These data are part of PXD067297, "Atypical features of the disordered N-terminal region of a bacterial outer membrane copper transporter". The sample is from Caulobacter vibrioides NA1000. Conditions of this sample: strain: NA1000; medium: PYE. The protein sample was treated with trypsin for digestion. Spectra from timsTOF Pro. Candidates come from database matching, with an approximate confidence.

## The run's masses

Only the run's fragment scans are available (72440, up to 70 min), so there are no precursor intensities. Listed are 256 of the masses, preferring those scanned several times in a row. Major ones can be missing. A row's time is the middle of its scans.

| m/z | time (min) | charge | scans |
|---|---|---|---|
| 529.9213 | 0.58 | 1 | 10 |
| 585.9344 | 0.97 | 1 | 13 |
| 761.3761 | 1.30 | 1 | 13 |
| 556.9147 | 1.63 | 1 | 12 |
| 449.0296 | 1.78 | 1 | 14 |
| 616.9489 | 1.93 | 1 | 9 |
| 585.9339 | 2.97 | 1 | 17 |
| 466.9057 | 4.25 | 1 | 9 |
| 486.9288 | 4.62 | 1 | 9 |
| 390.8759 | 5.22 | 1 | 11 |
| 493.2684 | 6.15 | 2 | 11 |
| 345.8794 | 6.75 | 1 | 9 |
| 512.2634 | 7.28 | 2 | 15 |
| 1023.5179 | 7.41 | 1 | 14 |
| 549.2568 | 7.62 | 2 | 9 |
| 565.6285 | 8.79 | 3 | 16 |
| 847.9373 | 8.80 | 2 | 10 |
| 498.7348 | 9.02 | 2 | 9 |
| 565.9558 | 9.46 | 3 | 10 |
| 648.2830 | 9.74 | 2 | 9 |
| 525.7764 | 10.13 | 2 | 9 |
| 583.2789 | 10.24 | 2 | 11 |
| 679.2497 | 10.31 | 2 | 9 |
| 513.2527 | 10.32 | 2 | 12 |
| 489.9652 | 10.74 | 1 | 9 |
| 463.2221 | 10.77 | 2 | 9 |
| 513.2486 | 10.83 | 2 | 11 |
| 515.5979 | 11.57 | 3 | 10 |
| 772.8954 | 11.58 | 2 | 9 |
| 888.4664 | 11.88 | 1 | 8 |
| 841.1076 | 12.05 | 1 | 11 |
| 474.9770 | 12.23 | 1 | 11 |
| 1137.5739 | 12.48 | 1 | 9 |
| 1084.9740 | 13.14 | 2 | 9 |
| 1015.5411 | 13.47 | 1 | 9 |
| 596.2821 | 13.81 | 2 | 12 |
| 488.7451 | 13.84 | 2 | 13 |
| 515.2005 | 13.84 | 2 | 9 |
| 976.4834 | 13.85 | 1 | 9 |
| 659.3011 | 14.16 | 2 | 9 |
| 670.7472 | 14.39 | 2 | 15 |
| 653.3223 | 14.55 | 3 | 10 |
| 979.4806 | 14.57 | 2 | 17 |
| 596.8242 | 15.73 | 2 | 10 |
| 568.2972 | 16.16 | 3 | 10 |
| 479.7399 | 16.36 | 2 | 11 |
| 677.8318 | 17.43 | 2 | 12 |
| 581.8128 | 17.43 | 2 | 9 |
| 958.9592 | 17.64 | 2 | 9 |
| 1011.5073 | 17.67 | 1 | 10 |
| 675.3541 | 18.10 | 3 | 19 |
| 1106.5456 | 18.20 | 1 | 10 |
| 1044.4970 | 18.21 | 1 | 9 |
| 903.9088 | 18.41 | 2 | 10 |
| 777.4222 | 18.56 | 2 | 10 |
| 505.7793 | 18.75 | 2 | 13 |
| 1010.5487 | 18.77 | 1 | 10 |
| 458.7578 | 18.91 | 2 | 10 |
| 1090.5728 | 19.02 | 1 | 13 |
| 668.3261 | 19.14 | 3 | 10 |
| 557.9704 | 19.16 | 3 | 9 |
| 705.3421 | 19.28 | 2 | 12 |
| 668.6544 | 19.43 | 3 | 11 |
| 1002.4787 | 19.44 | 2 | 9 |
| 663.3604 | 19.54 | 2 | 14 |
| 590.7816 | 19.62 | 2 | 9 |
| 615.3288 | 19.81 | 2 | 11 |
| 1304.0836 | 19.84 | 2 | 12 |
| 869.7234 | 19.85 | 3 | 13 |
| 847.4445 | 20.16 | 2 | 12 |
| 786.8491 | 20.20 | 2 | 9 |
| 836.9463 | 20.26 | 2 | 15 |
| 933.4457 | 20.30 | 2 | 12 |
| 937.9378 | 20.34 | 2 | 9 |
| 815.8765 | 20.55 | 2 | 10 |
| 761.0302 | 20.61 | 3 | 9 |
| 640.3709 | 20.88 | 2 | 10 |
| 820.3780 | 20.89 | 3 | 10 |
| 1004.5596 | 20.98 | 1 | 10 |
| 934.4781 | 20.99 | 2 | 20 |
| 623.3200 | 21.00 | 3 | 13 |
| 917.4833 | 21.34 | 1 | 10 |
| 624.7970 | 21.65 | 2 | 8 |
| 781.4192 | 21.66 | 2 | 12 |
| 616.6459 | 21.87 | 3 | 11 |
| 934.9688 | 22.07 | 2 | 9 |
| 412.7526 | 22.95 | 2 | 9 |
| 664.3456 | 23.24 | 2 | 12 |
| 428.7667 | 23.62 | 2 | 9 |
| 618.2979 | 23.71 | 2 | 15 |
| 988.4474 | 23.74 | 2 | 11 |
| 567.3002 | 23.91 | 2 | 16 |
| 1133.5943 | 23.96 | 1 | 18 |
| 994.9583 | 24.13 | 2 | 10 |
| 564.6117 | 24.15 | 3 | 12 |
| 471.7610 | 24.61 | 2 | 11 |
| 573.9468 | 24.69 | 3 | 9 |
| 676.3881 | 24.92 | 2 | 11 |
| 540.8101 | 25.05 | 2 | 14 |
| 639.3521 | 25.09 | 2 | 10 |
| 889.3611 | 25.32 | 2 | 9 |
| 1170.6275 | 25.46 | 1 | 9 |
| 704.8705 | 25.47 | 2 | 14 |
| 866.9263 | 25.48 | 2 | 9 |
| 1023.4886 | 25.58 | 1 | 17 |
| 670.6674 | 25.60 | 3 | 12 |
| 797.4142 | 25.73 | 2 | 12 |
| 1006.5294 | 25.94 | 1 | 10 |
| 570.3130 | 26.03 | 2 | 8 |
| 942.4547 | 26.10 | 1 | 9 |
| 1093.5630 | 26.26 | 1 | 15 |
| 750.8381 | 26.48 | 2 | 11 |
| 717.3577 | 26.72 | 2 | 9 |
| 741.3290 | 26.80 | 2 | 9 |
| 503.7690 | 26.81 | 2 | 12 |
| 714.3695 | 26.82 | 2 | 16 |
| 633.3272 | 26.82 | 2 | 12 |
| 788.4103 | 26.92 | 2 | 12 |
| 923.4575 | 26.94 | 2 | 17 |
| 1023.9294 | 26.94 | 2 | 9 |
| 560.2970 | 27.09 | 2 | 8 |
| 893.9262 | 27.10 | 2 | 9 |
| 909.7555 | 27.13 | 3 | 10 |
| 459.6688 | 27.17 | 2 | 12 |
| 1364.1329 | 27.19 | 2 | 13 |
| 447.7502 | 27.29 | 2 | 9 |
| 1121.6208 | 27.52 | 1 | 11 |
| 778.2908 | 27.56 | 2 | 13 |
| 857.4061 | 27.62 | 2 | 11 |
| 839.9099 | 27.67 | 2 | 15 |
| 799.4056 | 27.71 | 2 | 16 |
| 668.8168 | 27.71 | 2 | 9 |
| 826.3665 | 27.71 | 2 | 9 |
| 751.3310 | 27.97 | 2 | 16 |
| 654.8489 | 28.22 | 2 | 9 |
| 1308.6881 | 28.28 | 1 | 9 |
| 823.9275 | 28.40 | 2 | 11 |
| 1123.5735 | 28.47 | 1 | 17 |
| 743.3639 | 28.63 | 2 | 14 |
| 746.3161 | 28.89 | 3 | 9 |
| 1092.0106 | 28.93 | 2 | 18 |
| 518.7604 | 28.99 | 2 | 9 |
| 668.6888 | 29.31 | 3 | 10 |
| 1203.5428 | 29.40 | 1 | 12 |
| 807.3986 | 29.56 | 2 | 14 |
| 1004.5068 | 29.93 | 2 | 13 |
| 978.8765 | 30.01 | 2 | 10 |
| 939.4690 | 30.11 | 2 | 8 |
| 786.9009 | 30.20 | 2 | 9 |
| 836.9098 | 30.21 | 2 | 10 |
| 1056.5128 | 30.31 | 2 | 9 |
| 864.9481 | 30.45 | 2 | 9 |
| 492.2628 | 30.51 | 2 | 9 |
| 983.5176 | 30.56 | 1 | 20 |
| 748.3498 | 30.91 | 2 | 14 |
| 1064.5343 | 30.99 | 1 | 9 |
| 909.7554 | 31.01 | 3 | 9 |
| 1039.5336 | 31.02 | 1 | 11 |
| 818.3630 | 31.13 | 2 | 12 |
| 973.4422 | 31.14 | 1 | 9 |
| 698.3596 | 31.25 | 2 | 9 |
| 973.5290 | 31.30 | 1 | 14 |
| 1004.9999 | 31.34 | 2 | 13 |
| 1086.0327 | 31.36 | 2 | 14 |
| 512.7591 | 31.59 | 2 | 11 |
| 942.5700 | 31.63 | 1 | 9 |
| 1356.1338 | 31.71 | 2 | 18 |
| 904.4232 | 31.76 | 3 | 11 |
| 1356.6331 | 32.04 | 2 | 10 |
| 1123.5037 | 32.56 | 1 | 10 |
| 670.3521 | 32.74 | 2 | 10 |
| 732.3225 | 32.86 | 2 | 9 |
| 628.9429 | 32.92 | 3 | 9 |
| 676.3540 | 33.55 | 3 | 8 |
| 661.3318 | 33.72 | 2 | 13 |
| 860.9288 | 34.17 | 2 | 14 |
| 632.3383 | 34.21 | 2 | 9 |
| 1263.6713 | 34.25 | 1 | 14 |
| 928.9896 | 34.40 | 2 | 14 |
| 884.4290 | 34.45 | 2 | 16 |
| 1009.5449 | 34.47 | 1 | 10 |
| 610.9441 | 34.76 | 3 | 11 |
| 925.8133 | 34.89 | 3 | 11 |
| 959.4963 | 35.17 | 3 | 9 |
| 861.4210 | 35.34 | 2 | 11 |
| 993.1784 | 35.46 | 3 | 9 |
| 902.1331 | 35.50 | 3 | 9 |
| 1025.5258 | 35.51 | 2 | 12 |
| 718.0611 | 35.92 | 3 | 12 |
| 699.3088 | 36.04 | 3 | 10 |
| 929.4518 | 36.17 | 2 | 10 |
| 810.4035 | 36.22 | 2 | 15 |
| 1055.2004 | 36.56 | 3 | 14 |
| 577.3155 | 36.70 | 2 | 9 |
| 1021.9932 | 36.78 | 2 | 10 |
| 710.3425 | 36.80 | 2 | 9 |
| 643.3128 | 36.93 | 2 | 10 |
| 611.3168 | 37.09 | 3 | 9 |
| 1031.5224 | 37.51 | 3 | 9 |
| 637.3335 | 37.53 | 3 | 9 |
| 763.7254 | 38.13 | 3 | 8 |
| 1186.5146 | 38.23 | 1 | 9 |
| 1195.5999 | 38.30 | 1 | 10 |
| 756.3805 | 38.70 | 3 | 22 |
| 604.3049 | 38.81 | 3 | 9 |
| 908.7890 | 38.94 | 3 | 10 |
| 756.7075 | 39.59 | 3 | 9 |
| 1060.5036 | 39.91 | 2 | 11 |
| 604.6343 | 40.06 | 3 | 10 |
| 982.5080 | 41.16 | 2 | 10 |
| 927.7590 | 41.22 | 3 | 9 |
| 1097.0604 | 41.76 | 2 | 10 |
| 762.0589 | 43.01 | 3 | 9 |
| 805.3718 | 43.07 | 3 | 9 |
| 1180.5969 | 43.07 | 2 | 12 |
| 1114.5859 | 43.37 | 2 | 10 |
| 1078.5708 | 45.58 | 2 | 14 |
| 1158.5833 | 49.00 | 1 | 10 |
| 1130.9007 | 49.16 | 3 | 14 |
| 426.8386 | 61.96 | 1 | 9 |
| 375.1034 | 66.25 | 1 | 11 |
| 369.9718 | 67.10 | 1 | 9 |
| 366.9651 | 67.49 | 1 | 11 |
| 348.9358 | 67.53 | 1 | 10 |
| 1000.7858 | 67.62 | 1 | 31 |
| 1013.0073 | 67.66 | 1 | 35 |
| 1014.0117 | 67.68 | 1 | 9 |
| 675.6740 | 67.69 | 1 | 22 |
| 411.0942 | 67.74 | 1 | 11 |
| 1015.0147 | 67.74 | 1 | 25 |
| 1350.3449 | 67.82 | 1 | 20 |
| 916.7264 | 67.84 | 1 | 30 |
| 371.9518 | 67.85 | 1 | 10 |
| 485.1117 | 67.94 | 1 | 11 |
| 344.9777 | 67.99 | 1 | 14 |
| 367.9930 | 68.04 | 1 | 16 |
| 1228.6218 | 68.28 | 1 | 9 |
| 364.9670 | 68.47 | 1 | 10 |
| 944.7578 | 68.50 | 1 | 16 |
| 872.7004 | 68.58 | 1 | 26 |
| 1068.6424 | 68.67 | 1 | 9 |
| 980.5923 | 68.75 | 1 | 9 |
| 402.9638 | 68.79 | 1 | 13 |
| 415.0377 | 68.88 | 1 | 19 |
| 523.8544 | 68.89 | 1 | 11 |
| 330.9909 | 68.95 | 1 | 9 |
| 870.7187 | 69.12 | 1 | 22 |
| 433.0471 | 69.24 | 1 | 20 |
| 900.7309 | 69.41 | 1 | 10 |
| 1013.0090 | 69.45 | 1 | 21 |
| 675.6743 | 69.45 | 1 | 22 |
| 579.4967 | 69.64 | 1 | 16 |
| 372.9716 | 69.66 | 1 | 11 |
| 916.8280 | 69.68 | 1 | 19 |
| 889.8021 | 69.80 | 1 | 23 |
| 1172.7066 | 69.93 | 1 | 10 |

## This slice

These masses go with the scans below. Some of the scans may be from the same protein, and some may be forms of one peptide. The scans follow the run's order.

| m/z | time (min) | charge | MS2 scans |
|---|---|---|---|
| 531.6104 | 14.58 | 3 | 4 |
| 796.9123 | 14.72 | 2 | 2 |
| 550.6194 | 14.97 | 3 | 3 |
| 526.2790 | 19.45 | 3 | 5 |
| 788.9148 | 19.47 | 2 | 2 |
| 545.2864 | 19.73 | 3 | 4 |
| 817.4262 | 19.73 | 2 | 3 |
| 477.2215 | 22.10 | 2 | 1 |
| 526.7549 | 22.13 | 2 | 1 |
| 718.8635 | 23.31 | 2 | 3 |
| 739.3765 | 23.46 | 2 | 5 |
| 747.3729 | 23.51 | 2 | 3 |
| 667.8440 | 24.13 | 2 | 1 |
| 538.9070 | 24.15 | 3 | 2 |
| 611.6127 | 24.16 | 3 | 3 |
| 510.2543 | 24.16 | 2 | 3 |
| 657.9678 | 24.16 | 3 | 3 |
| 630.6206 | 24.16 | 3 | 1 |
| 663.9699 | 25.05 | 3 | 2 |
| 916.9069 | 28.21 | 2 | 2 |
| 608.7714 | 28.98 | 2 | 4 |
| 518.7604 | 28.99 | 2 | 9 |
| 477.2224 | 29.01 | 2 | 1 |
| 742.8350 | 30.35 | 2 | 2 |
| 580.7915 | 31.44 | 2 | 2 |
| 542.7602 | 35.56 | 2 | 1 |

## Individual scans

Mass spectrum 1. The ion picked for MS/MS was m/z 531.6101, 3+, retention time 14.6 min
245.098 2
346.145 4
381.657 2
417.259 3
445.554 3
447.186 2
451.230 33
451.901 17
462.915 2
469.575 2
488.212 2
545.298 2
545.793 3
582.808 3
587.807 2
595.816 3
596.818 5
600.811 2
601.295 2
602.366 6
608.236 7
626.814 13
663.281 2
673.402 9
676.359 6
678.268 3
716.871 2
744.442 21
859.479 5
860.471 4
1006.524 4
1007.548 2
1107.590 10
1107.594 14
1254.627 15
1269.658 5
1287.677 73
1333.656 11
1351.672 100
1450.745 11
Fragment ions:
- 417.259: y3
- 602.366: y5
- 673.402: y6
- 744.442: y7
- 859.479: y8
- 1006.524: y9
- 1107.590: y10
- 1254.627: y11
- 1351.672: y12
- 451.230: y12³⁺
- 1450.745: y13
- 545.298: y10-H2O²⁺
- 545.793: y10-NH3²⁺
- 1287.677: y12-CH4SO
- 1333.656: y12-H2O
- 716.871: y13-H2O²⁺
- 346.145: int(PM(+15.99)T)
- 608.236: int(PM(+15.99)TFD)
Proposed sequence: AAVPM(+15.99)TFDAAGKNKR, 99%
Source protein: Vitamin B12 receptor (CCNA_01826, A0A0H3C7I0)

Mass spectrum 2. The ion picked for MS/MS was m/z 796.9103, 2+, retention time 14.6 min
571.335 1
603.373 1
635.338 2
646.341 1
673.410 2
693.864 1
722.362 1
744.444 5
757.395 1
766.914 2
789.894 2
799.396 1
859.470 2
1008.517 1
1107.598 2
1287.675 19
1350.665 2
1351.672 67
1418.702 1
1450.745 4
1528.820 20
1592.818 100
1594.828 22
Same neutral mass as scan 1, at another charge and at about the same time. The peaks in common include that scan's y6, y7, y8, y12 and y13.
Fragment ions:
- 673.410: y6
- 744.444: y7
- 859.470: y8
- 1351.672: y12
- 1450.745: y13
- 1418.702: b14
- 1287.675: y12-CH4SO
- 1592.818: precursor
Proposed sequence: AAVPM(+15.99)TFDAAGKNKR, 99%
Source protein: Vitamin B12 receptor (CCNA_01826, A0A0H3C7I0)

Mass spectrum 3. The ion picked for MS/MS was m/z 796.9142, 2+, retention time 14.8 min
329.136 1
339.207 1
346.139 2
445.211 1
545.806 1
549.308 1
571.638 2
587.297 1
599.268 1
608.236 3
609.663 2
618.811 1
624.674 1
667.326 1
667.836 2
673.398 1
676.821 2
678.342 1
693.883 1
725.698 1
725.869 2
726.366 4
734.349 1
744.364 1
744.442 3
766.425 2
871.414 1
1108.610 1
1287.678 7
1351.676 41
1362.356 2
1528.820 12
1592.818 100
Same neutral mass as scan 1, at another charge and at about the same time. The peaks in common include scan 1's y6, y7 and y12.
Fragment ions:
- 673.398: y6
- 744.442: y7
- 1351.676: y12
- 725.869: y13²⁺
- 339.207: b4
- 587.297: b6
- 734.349: b7
- 618.811: y11-H2O²⁺
- 1287.678: y12-CH4SO
- 667.326: y12-H2O²⁺
- 667.836: y12-NH3²⁺
- 1592.818: precursor
- 346.139: int(PM(+15.99)T)
- 445.211: int(VPM(+15.99)T)
- 608.236: int(PM(+15.99)TFD)
Proposed sequence: AAVPM(+15.99)TFDAAGKNKR, 99%
Source protein: Vitamin B12 receptor (CCNA_01826, A0A0H3C7I0)

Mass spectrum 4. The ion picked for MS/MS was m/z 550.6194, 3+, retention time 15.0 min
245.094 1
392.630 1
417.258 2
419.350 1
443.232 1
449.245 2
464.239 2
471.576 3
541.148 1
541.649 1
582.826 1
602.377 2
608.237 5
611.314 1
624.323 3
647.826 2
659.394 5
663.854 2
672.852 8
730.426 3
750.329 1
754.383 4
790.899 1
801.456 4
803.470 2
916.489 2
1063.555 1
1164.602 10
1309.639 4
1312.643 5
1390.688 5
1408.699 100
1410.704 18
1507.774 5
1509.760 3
Compared with scan 3, the neutral mass is about 57.02 Da heavier. Moved by the same mass, divided by the ion's charge: scan 3's y6 to 730.426, y7 to 801.456, y12 to 1408.699, y13²⁺ to 754.383.
Fragment ions:
- 417.258: y3
- 602.377: y4
- 659.394: y5
- 730.426: y6
- 801.456: y7
- 916.489: y8
- 1063.555: y9
- 1164.602: y10
- 1408.699: y12
- 1507.774: y13
- 754.383: y13²⁺
- 647.826: y11-NH3²⁺
- 1390.688: y12-H2O
- 245.094: int(PM(+15.99))
- 608.237: int(PM(+15.99)TFD)
Proposed sequence: AAVPM(+15.99)TFDAAGK(+57.02)NKR, 65% or AAVPM(+15.99)TFDAAGKNK(+57.02)R, 5% or anything else, 30%
Positional isomers that this scan does not fully resolve.
Source protein: Vitamin B12 receptor (CCNA_01826, A0A0H3C7I0), if the peptide is right

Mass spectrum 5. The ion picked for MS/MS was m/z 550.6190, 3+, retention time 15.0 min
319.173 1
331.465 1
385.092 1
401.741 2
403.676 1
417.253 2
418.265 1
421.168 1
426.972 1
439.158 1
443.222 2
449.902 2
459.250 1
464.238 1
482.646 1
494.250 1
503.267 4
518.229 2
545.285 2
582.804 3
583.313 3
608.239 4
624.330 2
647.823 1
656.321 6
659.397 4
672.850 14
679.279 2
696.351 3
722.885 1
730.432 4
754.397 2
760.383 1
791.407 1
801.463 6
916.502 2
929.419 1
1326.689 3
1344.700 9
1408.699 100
Compared with scan 3, the neutral mass is about 57.02 Da heavier. Moved by the same mass, divided by the ion's charge: that scan's y6 to 730.432, y7 to 801.463, y12 to 1408.699, y13²⁺ to 754.397.
Fragment ions:
- 417.253: y3
- 659.397: y5
- 730.432: y6
- 801.463: y7
- 916.502: y8
- 582.804: y10²⁺
- 656.321: y11²⁺
- 1408.699: y12
- 754.397: y13²⁺
- 624.330: y11-CH4SO²⁺
- 647.823: y11-NH3²⁺
- 1344.700: y12-CH4SO
- 696.351: y12-NH3²⁺
- 608.239: int(PM(+15.99)TFD)
- 679.279: int(PM(+15.99)TFDA)
Proposed sequence: AAVPM(+15.99)TFDAAGK(+57.02)NKR, 65% or AAVPM(+15.99)TFDAAGKNK(+57.02)R, 5% or anything else, 30%
Positional isomers that this scan does not fully resolve.
Source protein: Vitamin B12 receptor (CCNA_01826, A0A0H3C7I0), if the peptide is right

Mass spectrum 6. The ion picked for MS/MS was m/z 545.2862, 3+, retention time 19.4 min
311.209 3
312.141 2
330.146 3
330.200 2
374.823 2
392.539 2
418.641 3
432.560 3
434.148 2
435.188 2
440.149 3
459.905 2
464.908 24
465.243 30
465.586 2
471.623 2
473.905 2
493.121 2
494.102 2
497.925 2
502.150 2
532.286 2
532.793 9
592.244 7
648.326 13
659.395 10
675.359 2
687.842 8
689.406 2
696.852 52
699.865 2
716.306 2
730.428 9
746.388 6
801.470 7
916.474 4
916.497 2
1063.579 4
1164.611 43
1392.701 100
Fragment ions:
- 659.395: y5
- 330.200: y5²⁺
- 730.428: y6
- 801.470: y7
- 916.497: y8
- 1063.579: y9
- 532.286: y9²⁺
- 1164.611: y10
- 648.326: y11²⁺
- 1392.701: y12
- 696.852: y12²⁺
- 464.908: y12³⁺
- 746.388: y13²⁺
- 497.925: y13³⁺
- 687.842: y12-H2O²⁺
- 330.146: int(PMT)
- 435.188: int(TFDA)
- 592.244: int(PMTFD)
- 465.243: y12³⁺ isotope
Proposed sequence: AAVPMTFDAAGK(+57.02)NKR, 35% or AAVPMTFDAAGKNK(+57.02)R, 35% or anything else, 30%
Positional isomers that this scan does not fully resolve.
Source protein: Vitamin B12 receptor (CCNA_01826, A0A0H3C7I0), if the peptide is right

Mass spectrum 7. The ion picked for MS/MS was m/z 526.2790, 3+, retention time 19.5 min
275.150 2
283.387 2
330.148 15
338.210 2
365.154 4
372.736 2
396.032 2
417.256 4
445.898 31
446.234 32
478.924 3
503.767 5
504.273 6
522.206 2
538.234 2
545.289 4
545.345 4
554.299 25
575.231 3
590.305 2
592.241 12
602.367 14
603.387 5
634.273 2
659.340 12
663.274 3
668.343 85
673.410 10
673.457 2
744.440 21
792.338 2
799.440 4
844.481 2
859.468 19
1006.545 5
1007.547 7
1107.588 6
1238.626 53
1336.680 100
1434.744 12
Against scan 2, the neutral mass is about 15.99 Da lighter. Recurring here: scan 2's y6, y7 and y8. Moved by the same mass: scan 2's y13 to 1434.744.
Fragment ions:
- 417.256: y3
- 545.345: y4
- 602.367: y5
- 673.410: y6
- 744.440: y7
- 859.468: y8
- 1006.545: y9
- 503.767: y9²⁺
- 1107.588: y10
- 554.299: y10²⁺
- 1238.626: y11
- 668.343: y12²⁺
- 445.898: y12³⁺
- 1434.744: y13
- 478.924: y13³⁺
- 545.289: y10-H2O²⁺
- 659.340: y12-H2O²⁺
- 330.148: int(PMT)
- 592.241: int(PMTFD)
- 663.274: int(PMTFDA)
- 446.234: y12³⁺ isotope
- 504.273: y9²⁺ isotope
Proposed sequence: AAVPMTFDAAGKNKR, 99%
Source protein: Vitamin B12 receptor (CCNA_01826, A0A0H3C7I0)

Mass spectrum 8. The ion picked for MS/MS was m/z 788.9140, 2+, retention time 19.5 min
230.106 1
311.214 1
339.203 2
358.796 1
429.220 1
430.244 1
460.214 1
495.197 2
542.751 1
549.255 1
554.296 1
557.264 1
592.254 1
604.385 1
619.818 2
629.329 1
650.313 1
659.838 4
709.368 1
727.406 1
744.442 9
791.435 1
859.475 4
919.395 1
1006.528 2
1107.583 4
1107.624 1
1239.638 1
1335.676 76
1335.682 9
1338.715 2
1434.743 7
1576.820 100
Same neutral mass as scan 7, in a different charge state and at about the same time. Recurring here: scan 7's y7, y8, y9, y10, y10²⁺ and y13.
Fragment ions:
- 744.442: y7
- 859.475: y8
- 430.244: y8²⁺
- 1006.528: y9
- 1107.583: y10
- 554.296: y10²⁺
- 619.818: y11²⁺
- 1335.682: y12
- 1434.743: y13
- 339.203: b4
- 659.838: y12-NH3²⁺
- 709.368: y13-NH3²⁺
- 1576.820: precursor
Proposed sequence: AAVPMTFDAAGKNKR, 99%
Source protein: Vitamin B12 receptor (CCNA_01826, A0A0H3C7I0)

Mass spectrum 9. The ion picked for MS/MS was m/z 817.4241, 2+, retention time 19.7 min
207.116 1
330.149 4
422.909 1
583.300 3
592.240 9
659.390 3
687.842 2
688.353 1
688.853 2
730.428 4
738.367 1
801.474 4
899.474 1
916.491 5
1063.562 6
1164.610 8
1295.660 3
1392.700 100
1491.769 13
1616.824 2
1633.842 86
Fragment ions:
- 659.390: y5
- 730.428: y6
- 801.474: y7
- 916.491: y8
- 1063.562: y9
- 1164.610: y10
- 1295.660: y11
- 1392.700: y12
- 1491.769: y13
- 899.474: y8-NH3
- 687.842: y12-H2O²⁺
- 1633.842: precursor
- 330.149: int(PMT)
- 592.240: int(PMTFD)
Proposed sequence: AAVPMTFDAAGKNK(+57.02)R, 35% or AAVPMTFDAAGK(+57.02)NKR, 35% or anything else, 30%
Positional isomers that this scan does not fully resolve.
Source protein: Vitamin B12 receptor (CCNA_01826, A0A0H3C7I0), if the peptide is right

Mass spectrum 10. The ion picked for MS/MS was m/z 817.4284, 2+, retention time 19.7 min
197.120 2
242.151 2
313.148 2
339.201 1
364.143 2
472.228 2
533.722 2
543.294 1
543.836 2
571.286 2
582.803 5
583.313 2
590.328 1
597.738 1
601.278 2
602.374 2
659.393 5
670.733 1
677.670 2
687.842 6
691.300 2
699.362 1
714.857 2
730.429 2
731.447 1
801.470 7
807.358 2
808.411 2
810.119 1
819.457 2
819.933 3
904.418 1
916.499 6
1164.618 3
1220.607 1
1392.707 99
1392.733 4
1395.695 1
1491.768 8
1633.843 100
Fragment ions:
- 602.374: y4
- 659.393: y5
- 730.429: y6
- 801.470: y7
- 916.499: y8
- 1164.618: y10
- 582.803: y10²⁺
- 1392.707: y12
- 1491.768: y13
- 242.151: b3
- 339.201: b4
- 571.286: b6
- 904.418: b9
- 687.842: y12-H2O²⁺
- 543.294: a6
- 808.411: precursor-H2O²⁺
- 1633.843: precursor
Proposed sequence: AAVPMTFDAAGKNK(+57.02)R, 35% or AAVPMTFDAAGK(+57.02)NKR, 35% or anything else, 30%
Positional isomers that this scan does not fully resolve.
Source protein: Vitamin B12 receptor (CCNA_01826, A0A0H3C7I0), if the peptide is right

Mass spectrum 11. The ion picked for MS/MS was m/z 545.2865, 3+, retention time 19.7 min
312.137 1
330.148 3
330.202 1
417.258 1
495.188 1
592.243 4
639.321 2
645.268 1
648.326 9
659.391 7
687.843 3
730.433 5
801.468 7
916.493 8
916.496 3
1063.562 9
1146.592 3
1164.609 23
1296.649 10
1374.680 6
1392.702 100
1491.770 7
Compared with scan 7, this peptide measures about 57.02 Da heavier. The peaks in common include scan 7's y3. Moved by the same mass: that scan's y5 to 659.391, y6 to 730.433, y7 to 801.468, y8 to 916.496, y9 to 1063.562.
Fragment ions:
- 417.258: y3
- 659.391: y5
- 330.202: y5²⁺
- 730.433: y6
- 801.468: y7
- 916.496: y8
- 1063.562: y9
- 1164.609: y10
- 648.326: y11²⁺
- 1392.702: y12
- 1491.770: y13
- 1146.592: y10-H2O
- 639.321: y11-H2O²⁺
- 1374.680: y12-H2O
- 687.843: y12-H2O²⁺
- 312.137: int(PMT-H2O)
- 330.148: int(PMT)
- 495.188: int(MTFD)
- 592.243: int(PMTFD)
Proposed sequence: AAVPMTFDAAGK(+57.02)NKR, 70% or anything else, 30%
Source protein: Vitamin B12 receptor (CCNA_01826, A0A0H3C7I0), if the peptide is right

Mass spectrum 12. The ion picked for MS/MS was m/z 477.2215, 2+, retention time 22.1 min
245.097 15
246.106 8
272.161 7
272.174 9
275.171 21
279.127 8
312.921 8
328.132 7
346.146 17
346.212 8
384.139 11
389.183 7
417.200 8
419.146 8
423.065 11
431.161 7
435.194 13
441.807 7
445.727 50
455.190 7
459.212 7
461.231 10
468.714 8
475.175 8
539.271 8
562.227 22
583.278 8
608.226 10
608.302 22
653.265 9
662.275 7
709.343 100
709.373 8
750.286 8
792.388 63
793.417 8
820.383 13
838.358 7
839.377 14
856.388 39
Fragment ions:
- 275.171: y3
- 346.212: y4
- 461.231: y5
- 608.302: y6
- 709.343: y7
- 856.388: y8
- 245.097: b2
- 346.146: b3
- 792.388: y8-CH4SO
- 328.132: b3-H2O
- 468.714: precursor-NH3²⁺
Proposed sequence: PM(+15.99)TFDAAGK, 99%
Source protein: Vitamin B12 receptor (CCNA_01826, A0A0H3C7I0)

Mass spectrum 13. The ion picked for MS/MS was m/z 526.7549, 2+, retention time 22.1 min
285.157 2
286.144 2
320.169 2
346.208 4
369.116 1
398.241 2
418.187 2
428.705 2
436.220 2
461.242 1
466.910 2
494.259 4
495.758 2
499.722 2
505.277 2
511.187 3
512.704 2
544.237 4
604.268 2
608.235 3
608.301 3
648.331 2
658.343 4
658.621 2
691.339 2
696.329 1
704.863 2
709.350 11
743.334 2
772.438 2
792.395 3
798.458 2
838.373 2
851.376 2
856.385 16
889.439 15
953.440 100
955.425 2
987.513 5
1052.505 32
Compared with scan 12, this peptide measures about 99.07 Da heavier. The peaks in common include scan 12's y4, y5, y6, y7 and y8.
Fragment ions:
- 346.208: y4
- 461.242: y5
- 608.301: y6
- 709.350: y7
- 856.385: y8
- 953.440: y9
- 691.339: y7-H2O
- 838.373: y8-H2O
- 889.439: y9-CH4SO
- 1052.505: precursor
- 511.187: int(M(+15.99)TFD)
- 608.235: int(PM(+15.99)TFD)
Proposed sequence: VPM(+15.99)TFDAAGK, 99%
Source protein: Vitamin B12 receptor (CCNA_01826, A0A0H3C7I0)

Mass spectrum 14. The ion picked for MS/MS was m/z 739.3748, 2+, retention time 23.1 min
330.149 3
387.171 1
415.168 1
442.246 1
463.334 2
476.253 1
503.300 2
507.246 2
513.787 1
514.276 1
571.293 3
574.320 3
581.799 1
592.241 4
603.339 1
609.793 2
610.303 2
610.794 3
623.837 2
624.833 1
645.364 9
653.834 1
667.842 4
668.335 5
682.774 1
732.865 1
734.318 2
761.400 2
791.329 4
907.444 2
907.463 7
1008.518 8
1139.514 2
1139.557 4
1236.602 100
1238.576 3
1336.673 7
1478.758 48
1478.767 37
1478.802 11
Against scan 8, the neutral mass is about 99.08 Da lighter. Shifted by that mass: scan 8's y7 to 645.364 (y6 here), y9 to 907.463 (y8 here), y10 to 1008.518 (y9 here), y12 to 1236.602 (y11 here).
Fragment ions:
- 503.300: y4
- 574.320: y5
- 645.364: y6
- 907.463: y8
- 1008.518: y9
- 1139.557: y10
- 1236.602: y11
- 668.335: y12²⁺
- 571.293: b6
- 609.793: y11-H2O²⁺
- 610.303: y11-NH3²⁺
- 330.149: int(PMT)
- 592.241: int(PMTFD)
Proposed sequence: AAVPMTFDAAGK(+57.02)NK, 65% or AAVPMTFDAAGKNK(+57.02), 5% or anything else, 30%
Positional isomers that this scan does not fully resolve.
Source protein: Vitamin B12 receptor (CCNA_01826, A0A0H3C7I0), if the peptide is right

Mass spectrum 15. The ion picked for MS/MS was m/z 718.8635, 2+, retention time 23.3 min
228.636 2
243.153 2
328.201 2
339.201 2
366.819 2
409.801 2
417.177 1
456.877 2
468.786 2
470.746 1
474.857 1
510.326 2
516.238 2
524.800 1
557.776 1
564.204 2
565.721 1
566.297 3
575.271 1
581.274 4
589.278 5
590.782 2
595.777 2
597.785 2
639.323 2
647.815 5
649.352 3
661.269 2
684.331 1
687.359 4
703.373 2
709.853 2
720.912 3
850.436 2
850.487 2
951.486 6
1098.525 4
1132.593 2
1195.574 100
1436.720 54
Against scan 1, the neutral mass is about 156.10 Da lighter. Shifted by that mass: that scan's y8 to 703.373 (y7 here), y9 to 850.436 (y8 here), y10 to 951.486 (y9 here), y11 to 1098.525 (y10 here), y12 to 1195.574 (y11 here).
Fragment ions:
- 703.373: y7
- 850.436: y8
- 951.486: y9
- 1098.525: y10
- 1195.574: y11
- 647.815: y12²⁺
- 339.201: b4
- 589.278: y11-H2O²⁺
- 639.323: y12-NH3²⁺
- 709.853: precursor-H2O²⁺
- 1436.720: precursor
Proposed sequence: AAVPM(+15.99)TFDAAGKNK, 90%
Source protein: Vitamin B12 receptor (CCNA_01826, A0A0H3C7I0)

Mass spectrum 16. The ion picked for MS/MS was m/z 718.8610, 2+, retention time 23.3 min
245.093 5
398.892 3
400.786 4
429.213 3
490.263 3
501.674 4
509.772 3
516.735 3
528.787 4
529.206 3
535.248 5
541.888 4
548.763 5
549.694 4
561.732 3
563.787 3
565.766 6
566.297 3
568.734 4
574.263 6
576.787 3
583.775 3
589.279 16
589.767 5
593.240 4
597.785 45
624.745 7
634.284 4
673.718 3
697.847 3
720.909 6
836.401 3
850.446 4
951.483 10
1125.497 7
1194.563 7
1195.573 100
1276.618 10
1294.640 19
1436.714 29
Same precursor as scan 15 and at about the same time. Recurring here: that scan's y8, y9 and y11.
Fragment ions:
- 850.446: y8
- 951.483: y9
- 1195.573: y11
- 1294.640: y12
- 589.279: y11-H2O²⁺
- 1276.618: y12-H2O
- 1436.714: precursor
- 245.093: int(PM(+15.99))
Proposed sequence: AAVPM(+15.99)TFDAAGKNK, 90%
Source protein: Vitamin B12 receptor (CCNA_01826, A0A0H3C7I0)

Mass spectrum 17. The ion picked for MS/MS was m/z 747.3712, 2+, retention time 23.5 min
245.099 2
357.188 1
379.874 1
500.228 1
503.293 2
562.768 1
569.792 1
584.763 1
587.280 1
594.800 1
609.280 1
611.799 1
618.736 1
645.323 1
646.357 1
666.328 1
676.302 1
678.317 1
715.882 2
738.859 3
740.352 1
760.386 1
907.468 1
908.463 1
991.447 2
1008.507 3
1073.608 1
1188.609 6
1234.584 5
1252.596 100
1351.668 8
Fragment ions:
- 503.293: y4
- 760.386: y7
- 907.468: y8
- 1008.507: y9
- 1252.596: y11
- 1351.668: y12
- 587.280: b6
- 991.447: b10
- 1234.584: y11-H2O
- 738.859: precursor-NH3²⁺
- 357.188: int(GK(+57.02)N)
Proposed sequence: AAVPM(+15.99)TFDAAGK(+57.02)NK, 35% or anything else, 65%
Source protein: Vitamin B12 receptor (CCNA_01826, A0A0H3C7I0), if the peptide is right

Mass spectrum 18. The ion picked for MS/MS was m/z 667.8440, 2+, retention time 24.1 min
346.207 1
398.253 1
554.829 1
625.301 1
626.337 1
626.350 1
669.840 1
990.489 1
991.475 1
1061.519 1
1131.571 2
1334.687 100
Fragment ions:
- 346.207: y4
- 398.253: b4
- 626.350: b6
- 1131.571: b11
- 1334.687: precursor
Proposed sequence: RAAVPMTFDAAGK, 85% or anything else, 15%
Source protein: Vitamin B12 receptor (CCNA_01826, A0A0H3C7I0)

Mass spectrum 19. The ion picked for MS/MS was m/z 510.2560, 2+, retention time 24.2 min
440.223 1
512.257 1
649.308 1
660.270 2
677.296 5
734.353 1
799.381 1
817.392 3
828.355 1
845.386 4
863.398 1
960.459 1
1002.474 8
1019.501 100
Fragment ions:
- 734.353: y6
- 863.398: y7
- 677.296: b5
- 845.386: b7
- 440.223: y4-NH3
- 660.270: b5-NH3
- 828.355: b7-NH3
- 649.308: a5
- 817.392: a7
- 1019.501: precursor
Proposed sequence: RENYNPAR, 90%
Source protein: Vitamin B12 receptor (CCNA_01826, A0A0H3C7I0)

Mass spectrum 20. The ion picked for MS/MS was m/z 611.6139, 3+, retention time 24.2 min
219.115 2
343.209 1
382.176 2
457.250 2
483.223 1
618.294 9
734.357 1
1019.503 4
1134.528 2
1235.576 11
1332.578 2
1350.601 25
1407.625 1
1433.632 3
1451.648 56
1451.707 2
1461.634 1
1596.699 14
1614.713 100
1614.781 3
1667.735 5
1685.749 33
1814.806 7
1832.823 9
Fragment ions:
- 343.209: y3
- 457.250: y4
- 734.357: y6
- 1019.503: y8
- 1134.528: y9
- 1235.576: y10
- 618.294: y10²⁺
- 1350.601: y11
- 1451.648: y12
- 1614.713: y13
- 1685.749: y14
- 219.115: b2
- 382.176: b3
- 483.223: b4
- 1433.632: y12-H2O
- 1596.699: y13-H2O
- 1667.735: y14-H2O
- 1832.823: precursor
Proposed sequence: FAYTDTDRENYNPAR, 99%
Source protein: Vitamin B12 receptor (CCNA_01826, A0A0H3C7I0)

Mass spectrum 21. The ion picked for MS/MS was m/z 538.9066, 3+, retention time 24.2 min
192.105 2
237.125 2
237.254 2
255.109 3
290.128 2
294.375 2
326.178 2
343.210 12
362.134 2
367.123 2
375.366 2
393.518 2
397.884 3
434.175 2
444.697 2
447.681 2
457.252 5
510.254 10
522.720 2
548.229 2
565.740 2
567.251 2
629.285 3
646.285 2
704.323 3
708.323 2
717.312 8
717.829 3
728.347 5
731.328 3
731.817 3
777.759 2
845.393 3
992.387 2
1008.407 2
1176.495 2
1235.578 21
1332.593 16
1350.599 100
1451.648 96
Relative to scan 20, this peptide measures about 218.12 Da lighter. Recurring here: scan 20's y3, y4, y10, y11 and y12.
Fragment ions:
- 343.210: y3
- 457.252: y4
- 510.254: y8²⁺
- 1235.578: y10
- 1350.599: y11
- 1451.648: y12
- 326.178: y3-NH3
- 845.393: y7-H2O
- 1332.593: y11-H2O
- 362.134: b3-H2O
- 237.125: a2
Proposed sequence: YTDTDRENYNPAR, 99%
Source protein: Vitamin B12 receptor (CCNA_01826, A0A0H3C7I0)

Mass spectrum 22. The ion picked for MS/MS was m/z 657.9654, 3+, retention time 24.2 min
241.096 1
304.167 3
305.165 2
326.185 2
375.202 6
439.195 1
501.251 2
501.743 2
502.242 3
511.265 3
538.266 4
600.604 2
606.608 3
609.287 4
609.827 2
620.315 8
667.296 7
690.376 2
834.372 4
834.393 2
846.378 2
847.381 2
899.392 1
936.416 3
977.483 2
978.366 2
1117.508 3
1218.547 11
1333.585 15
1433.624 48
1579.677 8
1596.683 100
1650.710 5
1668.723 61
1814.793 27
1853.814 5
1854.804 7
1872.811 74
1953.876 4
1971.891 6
Fragment ions:
- 620.315: y5
- 846.378: y7
- 501.743: y8²⁺
- 1117.508: y9
- 1218.547: y10
- 1333.585: y11
- 667.296: y11²⁺
- 1668.723: y14
- 1872.811: y16
- 304.167: b3
- 375.202: b4
- 538.266: b5
- 899.392: b16²⁺
- 326.185: y3-NH3
- 1579.677: y13-H2O
- 1650.710: y14-H2O
- 1854.804: y16-H2O
- 1971.891: precursor
- 439.195: int(GFAY)
Proposed sequence: VGFAYTDTDREN(-17.03)YNPAR, 70% or anything else, 30%
Source protein: Vitamin B12 receptor (CCNA_01826, A0A0H3C7I0), if the peptide is right

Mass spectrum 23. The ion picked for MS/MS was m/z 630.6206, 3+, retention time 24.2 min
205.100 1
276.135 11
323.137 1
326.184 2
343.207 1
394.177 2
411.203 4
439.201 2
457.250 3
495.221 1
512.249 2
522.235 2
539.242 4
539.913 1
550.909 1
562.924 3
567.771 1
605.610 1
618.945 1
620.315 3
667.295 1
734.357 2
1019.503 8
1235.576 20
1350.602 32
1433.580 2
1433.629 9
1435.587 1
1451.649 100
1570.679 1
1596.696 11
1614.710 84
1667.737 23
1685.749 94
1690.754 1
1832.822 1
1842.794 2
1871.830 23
Compared with scan 20, the neutral mass is about 57.02 Da heavier. Recurring here: scan 20's y4, y6, y8, y10, y11, y12, y13 and y14. Moved by the same mass: that scan's b2 to 276.135 (b3 here), b3 to 439.201 (b4 here).
Fragment ions:
- 343.207: y3
- 457.250: y4
- 620.315: y5
- 734.357: y6
- 1019.503: y8
- 567.771: y9²⁺
- 1235.576: y10
- 1350.602: y11
- 1451.649: y12
- 1614.710: y13
- 1685.749: y14
- 1832.822: y15
- 205.100: b2
- 276.135: b3
- 439.201: b4
- 1433.580: b12
- 326.184: y3-NH3
- 667.295: y11-NH3²⁺
- 1433.629: y12-H2O
- 1596.696: y13-H2O
- 1667.737: y14-H2O
- 522.235: b5-H2O
- 411.203: a4
Proposed sequence: GFAYTDTDRENYNPAR, 99%
Source protein: Vitamin B12 receptor (CCNA_01826, A0A0H3C7I0)

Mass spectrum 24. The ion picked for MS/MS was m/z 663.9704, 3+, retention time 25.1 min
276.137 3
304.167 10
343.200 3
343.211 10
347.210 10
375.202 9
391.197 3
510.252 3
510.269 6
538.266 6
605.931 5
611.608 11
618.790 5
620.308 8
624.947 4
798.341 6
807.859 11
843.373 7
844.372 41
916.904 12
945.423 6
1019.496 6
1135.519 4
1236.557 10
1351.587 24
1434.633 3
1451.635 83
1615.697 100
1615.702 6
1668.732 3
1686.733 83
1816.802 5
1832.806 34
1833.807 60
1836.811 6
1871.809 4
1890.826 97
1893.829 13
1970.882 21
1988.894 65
Fragment ions:
- 343.211: y3
- 620.308: y5
- 1019.496: y8
- 510.252: y8²⁺
- 1451.635: y12
- 807.859: y13²⁺
- 843.373: y14²⁺
- 1832.806: y15
- 916.904: y15²⁺
- 611.608: y15³⁺
- 945.423: y16²⁺
- 304.167: b3
- 375.202: b4
- 538.266: b5
- 1434.633: y12-NH3
- 1668.732: y14-NH3
- 1871.809: y16-H2O
- 1351.587: b12-H2O
- 510.269: a5
- 1988.894: precursor
- 1833.807: y15 isotope
Proposed sequence: VGFAYTDTDRENYNPAR with an M+1 precursor, 90%
Source protein: Vitamin B12 receptor (CCNA_01826, A0A0H3C7I0)

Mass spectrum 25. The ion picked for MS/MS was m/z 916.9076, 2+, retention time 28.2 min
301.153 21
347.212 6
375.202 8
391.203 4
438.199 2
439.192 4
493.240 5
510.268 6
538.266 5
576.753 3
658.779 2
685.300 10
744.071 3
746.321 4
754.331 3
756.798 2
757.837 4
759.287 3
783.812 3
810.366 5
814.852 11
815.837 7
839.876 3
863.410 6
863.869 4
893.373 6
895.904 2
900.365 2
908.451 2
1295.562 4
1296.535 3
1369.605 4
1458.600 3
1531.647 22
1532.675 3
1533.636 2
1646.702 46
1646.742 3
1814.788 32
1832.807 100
Fragment ions:
- 301.153: y3
- 863.410: y7
- 1295.562: y11
- 1458.600: y12
- 375.202: b4
- 538.266: b5
- 754.331: b7
- 1369.605: b12
- 685.300: b12²⁺
- 1532.675: b13
- 1646.702: b14
- 757.837: b13-H2O²⁺
- 814.852: b14-H2O²⁺
- 863.869: b15-NH3²⁺
- 510.268: a5
- 1832.807: precursor
Proposed sequence: VGFAYTDTDRENYNPA, 90%
Source protein: Vitamin B12 receptor (CCNA_01826, A0A0H3C7I0)

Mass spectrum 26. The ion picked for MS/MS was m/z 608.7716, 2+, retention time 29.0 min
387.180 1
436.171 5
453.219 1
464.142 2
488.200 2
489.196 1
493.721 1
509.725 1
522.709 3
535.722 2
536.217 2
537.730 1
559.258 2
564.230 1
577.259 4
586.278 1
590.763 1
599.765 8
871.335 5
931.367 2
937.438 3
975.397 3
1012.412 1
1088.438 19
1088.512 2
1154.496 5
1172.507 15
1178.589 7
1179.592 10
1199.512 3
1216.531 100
Fragment ions:
- 975.397: y9
- 488.200: y9²⁺
- 537.730: y10²⁺
- 871.335: b8
- 599.765: precursor-H2O²⁺
- 1216.531: precursor
Proposed sequence: AAVPMTFDAAGK plus a calcium ion in place of two protons (+37.947 Da), site not determined, 40% or anything else, 60%
Source protein: Vitamin B12 receptor (CCNA_01826, A0A0H3C7I0), if the peptide is right

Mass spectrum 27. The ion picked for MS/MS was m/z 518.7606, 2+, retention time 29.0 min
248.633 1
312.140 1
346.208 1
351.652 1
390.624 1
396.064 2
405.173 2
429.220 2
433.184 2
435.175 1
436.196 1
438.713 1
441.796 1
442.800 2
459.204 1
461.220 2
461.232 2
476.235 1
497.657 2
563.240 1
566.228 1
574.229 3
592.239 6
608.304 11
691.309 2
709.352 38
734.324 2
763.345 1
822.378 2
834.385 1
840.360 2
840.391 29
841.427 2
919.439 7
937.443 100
Compared with scan 13, the neutral mass is about 15.99 Da lighter. Recurring here: scan 13's y4, y5, y6 and y7. Moved by the same mass: scan 13's y8 to 840.391, y9 to 937.443.
Fragment ions:
- 346.208: y4
- 461.232: y5
- 608.304: y6
- 709.352: y7
- 840.391: y8
- 937.443: y9
- 429.220: b4
- 691.309: b6
- 822.378: y8-H2O
- 919.439: y9-H2O
- 405.173: int(FDAA)
- 592.239: int(PMTFD)
Proposed sequence: VPMTFDAAGK, 99%
Source protein: Vitamin B12 receptor (CCNA_01826, A0A0H3C7I0)

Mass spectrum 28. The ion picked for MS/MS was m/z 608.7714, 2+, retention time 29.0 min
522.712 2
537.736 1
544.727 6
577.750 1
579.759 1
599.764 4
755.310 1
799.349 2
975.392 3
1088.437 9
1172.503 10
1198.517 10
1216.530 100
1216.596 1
Fragment ions:
- 975.392: y9
- 537.736: y10²⁺
- 599.764: precursor-H2O²⁺
- 1216.530: precursor
Proposed sequence: AAVPMTFDAAGK + a calcium ion in place of two protons (+37.947 Da) (site open), 40% or anything else, 60%
Source protein: Vitamin B12 receptor (CCNA_01826, A0A0H3C7I0), if the peptide is right

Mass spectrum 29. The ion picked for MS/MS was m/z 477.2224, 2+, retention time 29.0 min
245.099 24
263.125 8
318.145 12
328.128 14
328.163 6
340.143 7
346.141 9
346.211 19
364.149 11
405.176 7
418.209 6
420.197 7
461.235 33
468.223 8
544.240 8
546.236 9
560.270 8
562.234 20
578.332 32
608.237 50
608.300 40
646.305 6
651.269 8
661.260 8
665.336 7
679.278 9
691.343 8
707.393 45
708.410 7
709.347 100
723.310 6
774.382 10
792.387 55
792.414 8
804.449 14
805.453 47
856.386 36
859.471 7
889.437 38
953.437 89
The same precursor as scan 12, but 7 min later. Recurring here: scan 12's b2, b3, y4, y5, y6, y7 and y8.
Fragment ions:
- 346.211: y4
- 461.235: y5
- 608.300: y6
- 709.347: y7
- 856.386: y8
- 245.099: b2
- 346.141: b3
- 608.237: b5
- 679.278: b6
- 691.343: y7-H2O
- 792.387: y8-CH4SO
- 328.128: b3-H2O
- 544.240: b5-CH4SO
- 661.260: b6-H2O
- 318.145: a3
- 468.223: precursor-H2O²⁺
- 953.437: precursor
- 364.149: int(TFD)
- 405.176: int(FDAA)
Proposed sequence: PM(+15.99)TFDAAGK, 99%
Source protein: Vitamin B12 receptor (CCNA_01826, A0A0H3C7I0)

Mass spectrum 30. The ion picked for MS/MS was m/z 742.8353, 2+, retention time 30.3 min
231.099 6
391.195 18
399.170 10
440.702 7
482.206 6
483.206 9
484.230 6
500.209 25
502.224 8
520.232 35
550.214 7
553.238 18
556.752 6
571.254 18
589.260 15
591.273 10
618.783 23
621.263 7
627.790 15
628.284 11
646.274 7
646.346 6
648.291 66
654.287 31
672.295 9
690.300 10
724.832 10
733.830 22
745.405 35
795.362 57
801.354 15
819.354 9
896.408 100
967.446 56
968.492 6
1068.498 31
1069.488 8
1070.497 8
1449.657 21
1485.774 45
Fragment ions:
- 391.195: y3
- 520.232: y4
- 591.273: y5
- 648.291: y6
- 795.362: y7
- 896.408: y8
- 967.446: y9
- 484.230: y9²⁺
- 1068.498: y10
- 627.790: y11²⁺
- 231.099: b2
- 589.260: b5
- 690.300: b6
- 502.224: y4-H2O
- 618.783: y11-H2O²⁺
- 399.170: b3-H2O
- 500.209: b4-H2O
- 571.254: b5-H2O
- 672.295: b6-H2O
- 819.354: b7-H2O
- 733.830: precursor-H2O²⁺
Proposed sequence: ETWTATFGAESER, 99%
Source protein: Vitamin B12 receptor (CCNA_01826, A0A0H3C7I0)

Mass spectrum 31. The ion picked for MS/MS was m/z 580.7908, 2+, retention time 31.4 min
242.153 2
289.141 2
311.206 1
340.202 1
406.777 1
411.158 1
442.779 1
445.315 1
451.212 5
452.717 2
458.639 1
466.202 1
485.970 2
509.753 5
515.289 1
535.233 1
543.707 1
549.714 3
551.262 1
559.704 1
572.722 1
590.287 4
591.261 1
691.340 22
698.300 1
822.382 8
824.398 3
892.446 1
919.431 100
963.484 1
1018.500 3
Fragment ions:
- 590.287: y6
- 691.340: y7
- 822.382: y8
- 919.431: y9
- 1018.500: y10
- 509.753: y10²⁺
- 242.153: b3
- 451.212: y9-H2O²⁺
Proposed sequence: AAVPMTFD(-18.01)AAGK, 30% or anything else, 70%
Source protein: Vitamin B12 receptor (CCNA_01826, A0A0H3C7I0), if the peptide is right

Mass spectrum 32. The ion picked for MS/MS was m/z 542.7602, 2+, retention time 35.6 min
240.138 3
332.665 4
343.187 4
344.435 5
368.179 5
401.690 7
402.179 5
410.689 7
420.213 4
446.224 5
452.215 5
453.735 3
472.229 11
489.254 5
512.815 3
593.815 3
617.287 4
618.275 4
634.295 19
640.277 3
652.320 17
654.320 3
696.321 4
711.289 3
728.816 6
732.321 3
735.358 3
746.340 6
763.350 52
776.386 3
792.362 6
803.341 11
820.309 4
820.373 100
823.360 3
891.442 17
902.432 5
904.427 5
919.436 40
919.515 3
Fragment ions:
- 343.187: b2
- 472.229: b3
- 763.350: b5
- 820.373: b6
- 410.689: b6²⁺
- 919.436: b7
- 617.287: b4-H2O
- 803.341: b6-NH3
- 402.179: b6-NH3²⁺
- 735.358: a5
- 891.442: a7
Proposed sequence: RWEYQGVF, 95%
Source protein: Vitamin B12 receptor (CCNA_01826, A0A0H3C7I0)

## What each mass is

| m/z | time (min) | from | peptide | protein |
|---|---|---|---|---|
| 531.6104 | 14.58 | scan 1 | AAVPM(+15.99)TFDAAGKNKR | Vitamin B12 receptor (A0A0H3C7I0) |
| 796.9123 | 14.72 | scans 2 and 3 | AAVPM(+15.99)TFDAAGKNKR | Vitamin B12 receptor (A0A0H3C7I0) |
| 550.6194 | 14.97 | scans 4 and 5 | AAVPM(+15.99)TFDAAGK(+57.02)NKR (uncertain) | Vitamin B12 receptor (A0A0H3C7I0), if the peptide is right |
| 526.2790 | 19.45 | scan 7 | AAVPMTFDAAGKNKR | Vitamin B12 receptor (A0A0H3C7I0) |
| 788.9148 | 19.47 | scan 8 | AAVPMTFDAAGKNKR | Vitamin B12 receptor (A0A0H3C7I0) |
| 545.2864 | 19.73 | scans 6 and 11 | AAVPMTFDAAGK(+57.02)NKR (uncertain) | Vitamin B12 receptor (A0A0H3C7I0), if the peptide is right |
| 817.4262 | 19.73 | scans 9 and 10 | AAVPMTFDAAGKNK(+57.02)R (only a guess) | Vitamin B12 receptor (A0A0H3C7I0), if the peptide is right |
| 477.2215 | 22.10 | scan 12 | PM(+15.99)TFDAAGK | Vitamin B12 receptor (A0A0H3C7I0) |
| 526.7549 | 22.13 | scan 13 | VPM(+15.99)TFDAAGK | Vitamin B12 receptor (A0A0H3C7I0) |
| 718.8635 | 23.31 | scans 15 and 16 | AAVPM(+15.99)TFDAAGKNK | Vitamin B12 receptor (A0A0H3C7I0) |
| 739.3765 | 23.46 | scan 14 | AAVPMTFDAAGK(+57.02)NK (uncertain) | Vitamin B12 receptor (A0A0H3C7I0), if the peptide is right |
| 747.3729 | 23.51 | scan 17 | AAVPM(+15.99)TFDAAGK(+57.02)NK (only a guess) | Vitamin B12 receptor (A0A0H3C7I0), if the peptide is right |
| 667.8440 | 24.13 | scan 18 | RAAVPMTFDAAGK | Vitamin B12 receptor (A0A0H3C7I0) |
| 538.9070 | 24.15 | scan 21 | YTDTDRENYNPAR | Vitamin B12 receptor (A0A0H3C7I0) |
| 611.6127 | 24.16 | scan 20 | FAYTDTDRENYNPAR | Vitamin B12 receptor (A0A0H3C7I0) |
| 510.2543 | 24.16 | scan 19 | RENYNPAR | Vitamin B12 receptor (A0A0H3C7I0) |
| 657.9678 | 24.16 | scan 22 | VGFAYTDTDREN(-17.03)YNPAR (uncertain) | Vitamin B12 receptor (A0A0H3C7I0), if the peptide is right |
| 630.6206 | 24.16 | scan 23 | GFAYTDTDRENYNPAR | Vitamin B12 receptor (A0A0H3C7I0) |
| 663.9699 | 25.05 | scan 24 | VGFAYTDTDRENYNPAR with an M+1 precursor | Vitamin B12 receptor (A0A0H3C7I0) |
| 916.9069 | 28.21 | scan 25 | VGFAYTDTDRENYNPA | Vitamin B12 receptor (A0A0H3C7I0) |
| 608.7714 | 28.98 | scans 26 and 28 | AAVPMTFDAAGK, carrying a calcium ion in place of two protons (+37.947 Da) at an undetermined site (only a guess) | Vitamin B12 receptor (A0A0H3C7I0), if the peptide is right |
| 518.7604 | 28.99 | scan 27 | VPMTFDAAGK | Vitamin B12 receptor (A0A0H3C7I0) |
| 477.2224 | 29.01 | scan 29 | PM(+15.99)TFDAAGK | Vitamin B12 receptor (A0A0H3C7I0) |
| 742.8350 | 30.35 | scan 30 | ETWTATFGAESER | Vitamin B12 receptor (A0A0H3C7I0) |
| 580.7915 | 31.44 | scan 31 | AAVPMTFD(-18.01)AAGK (only a guess) | Vitamin B12 receptor (A0A0H3C7I0), if the peptide is right |
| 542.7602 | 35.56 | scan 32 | RWEYQGVF | Vitamin B12 receptor (A0A0H3C7I0) |

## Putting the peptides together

- Scans 1, 2, 3, 7, 8, 12, 13, 15, 16, 18, 19, 20, 21, 23, 24, 25, 27, 29, 30 and 32: 13 peptides of Vitamin B12 receptor (CCNA_01826, A0A0H3C7I0). These scans cover residues 295-333 and 337-349 of its 650 residues. Scans 4, 5, 6, 9, 10, 11, 14, 17, 22, 26, 28 and 31 may belong here too.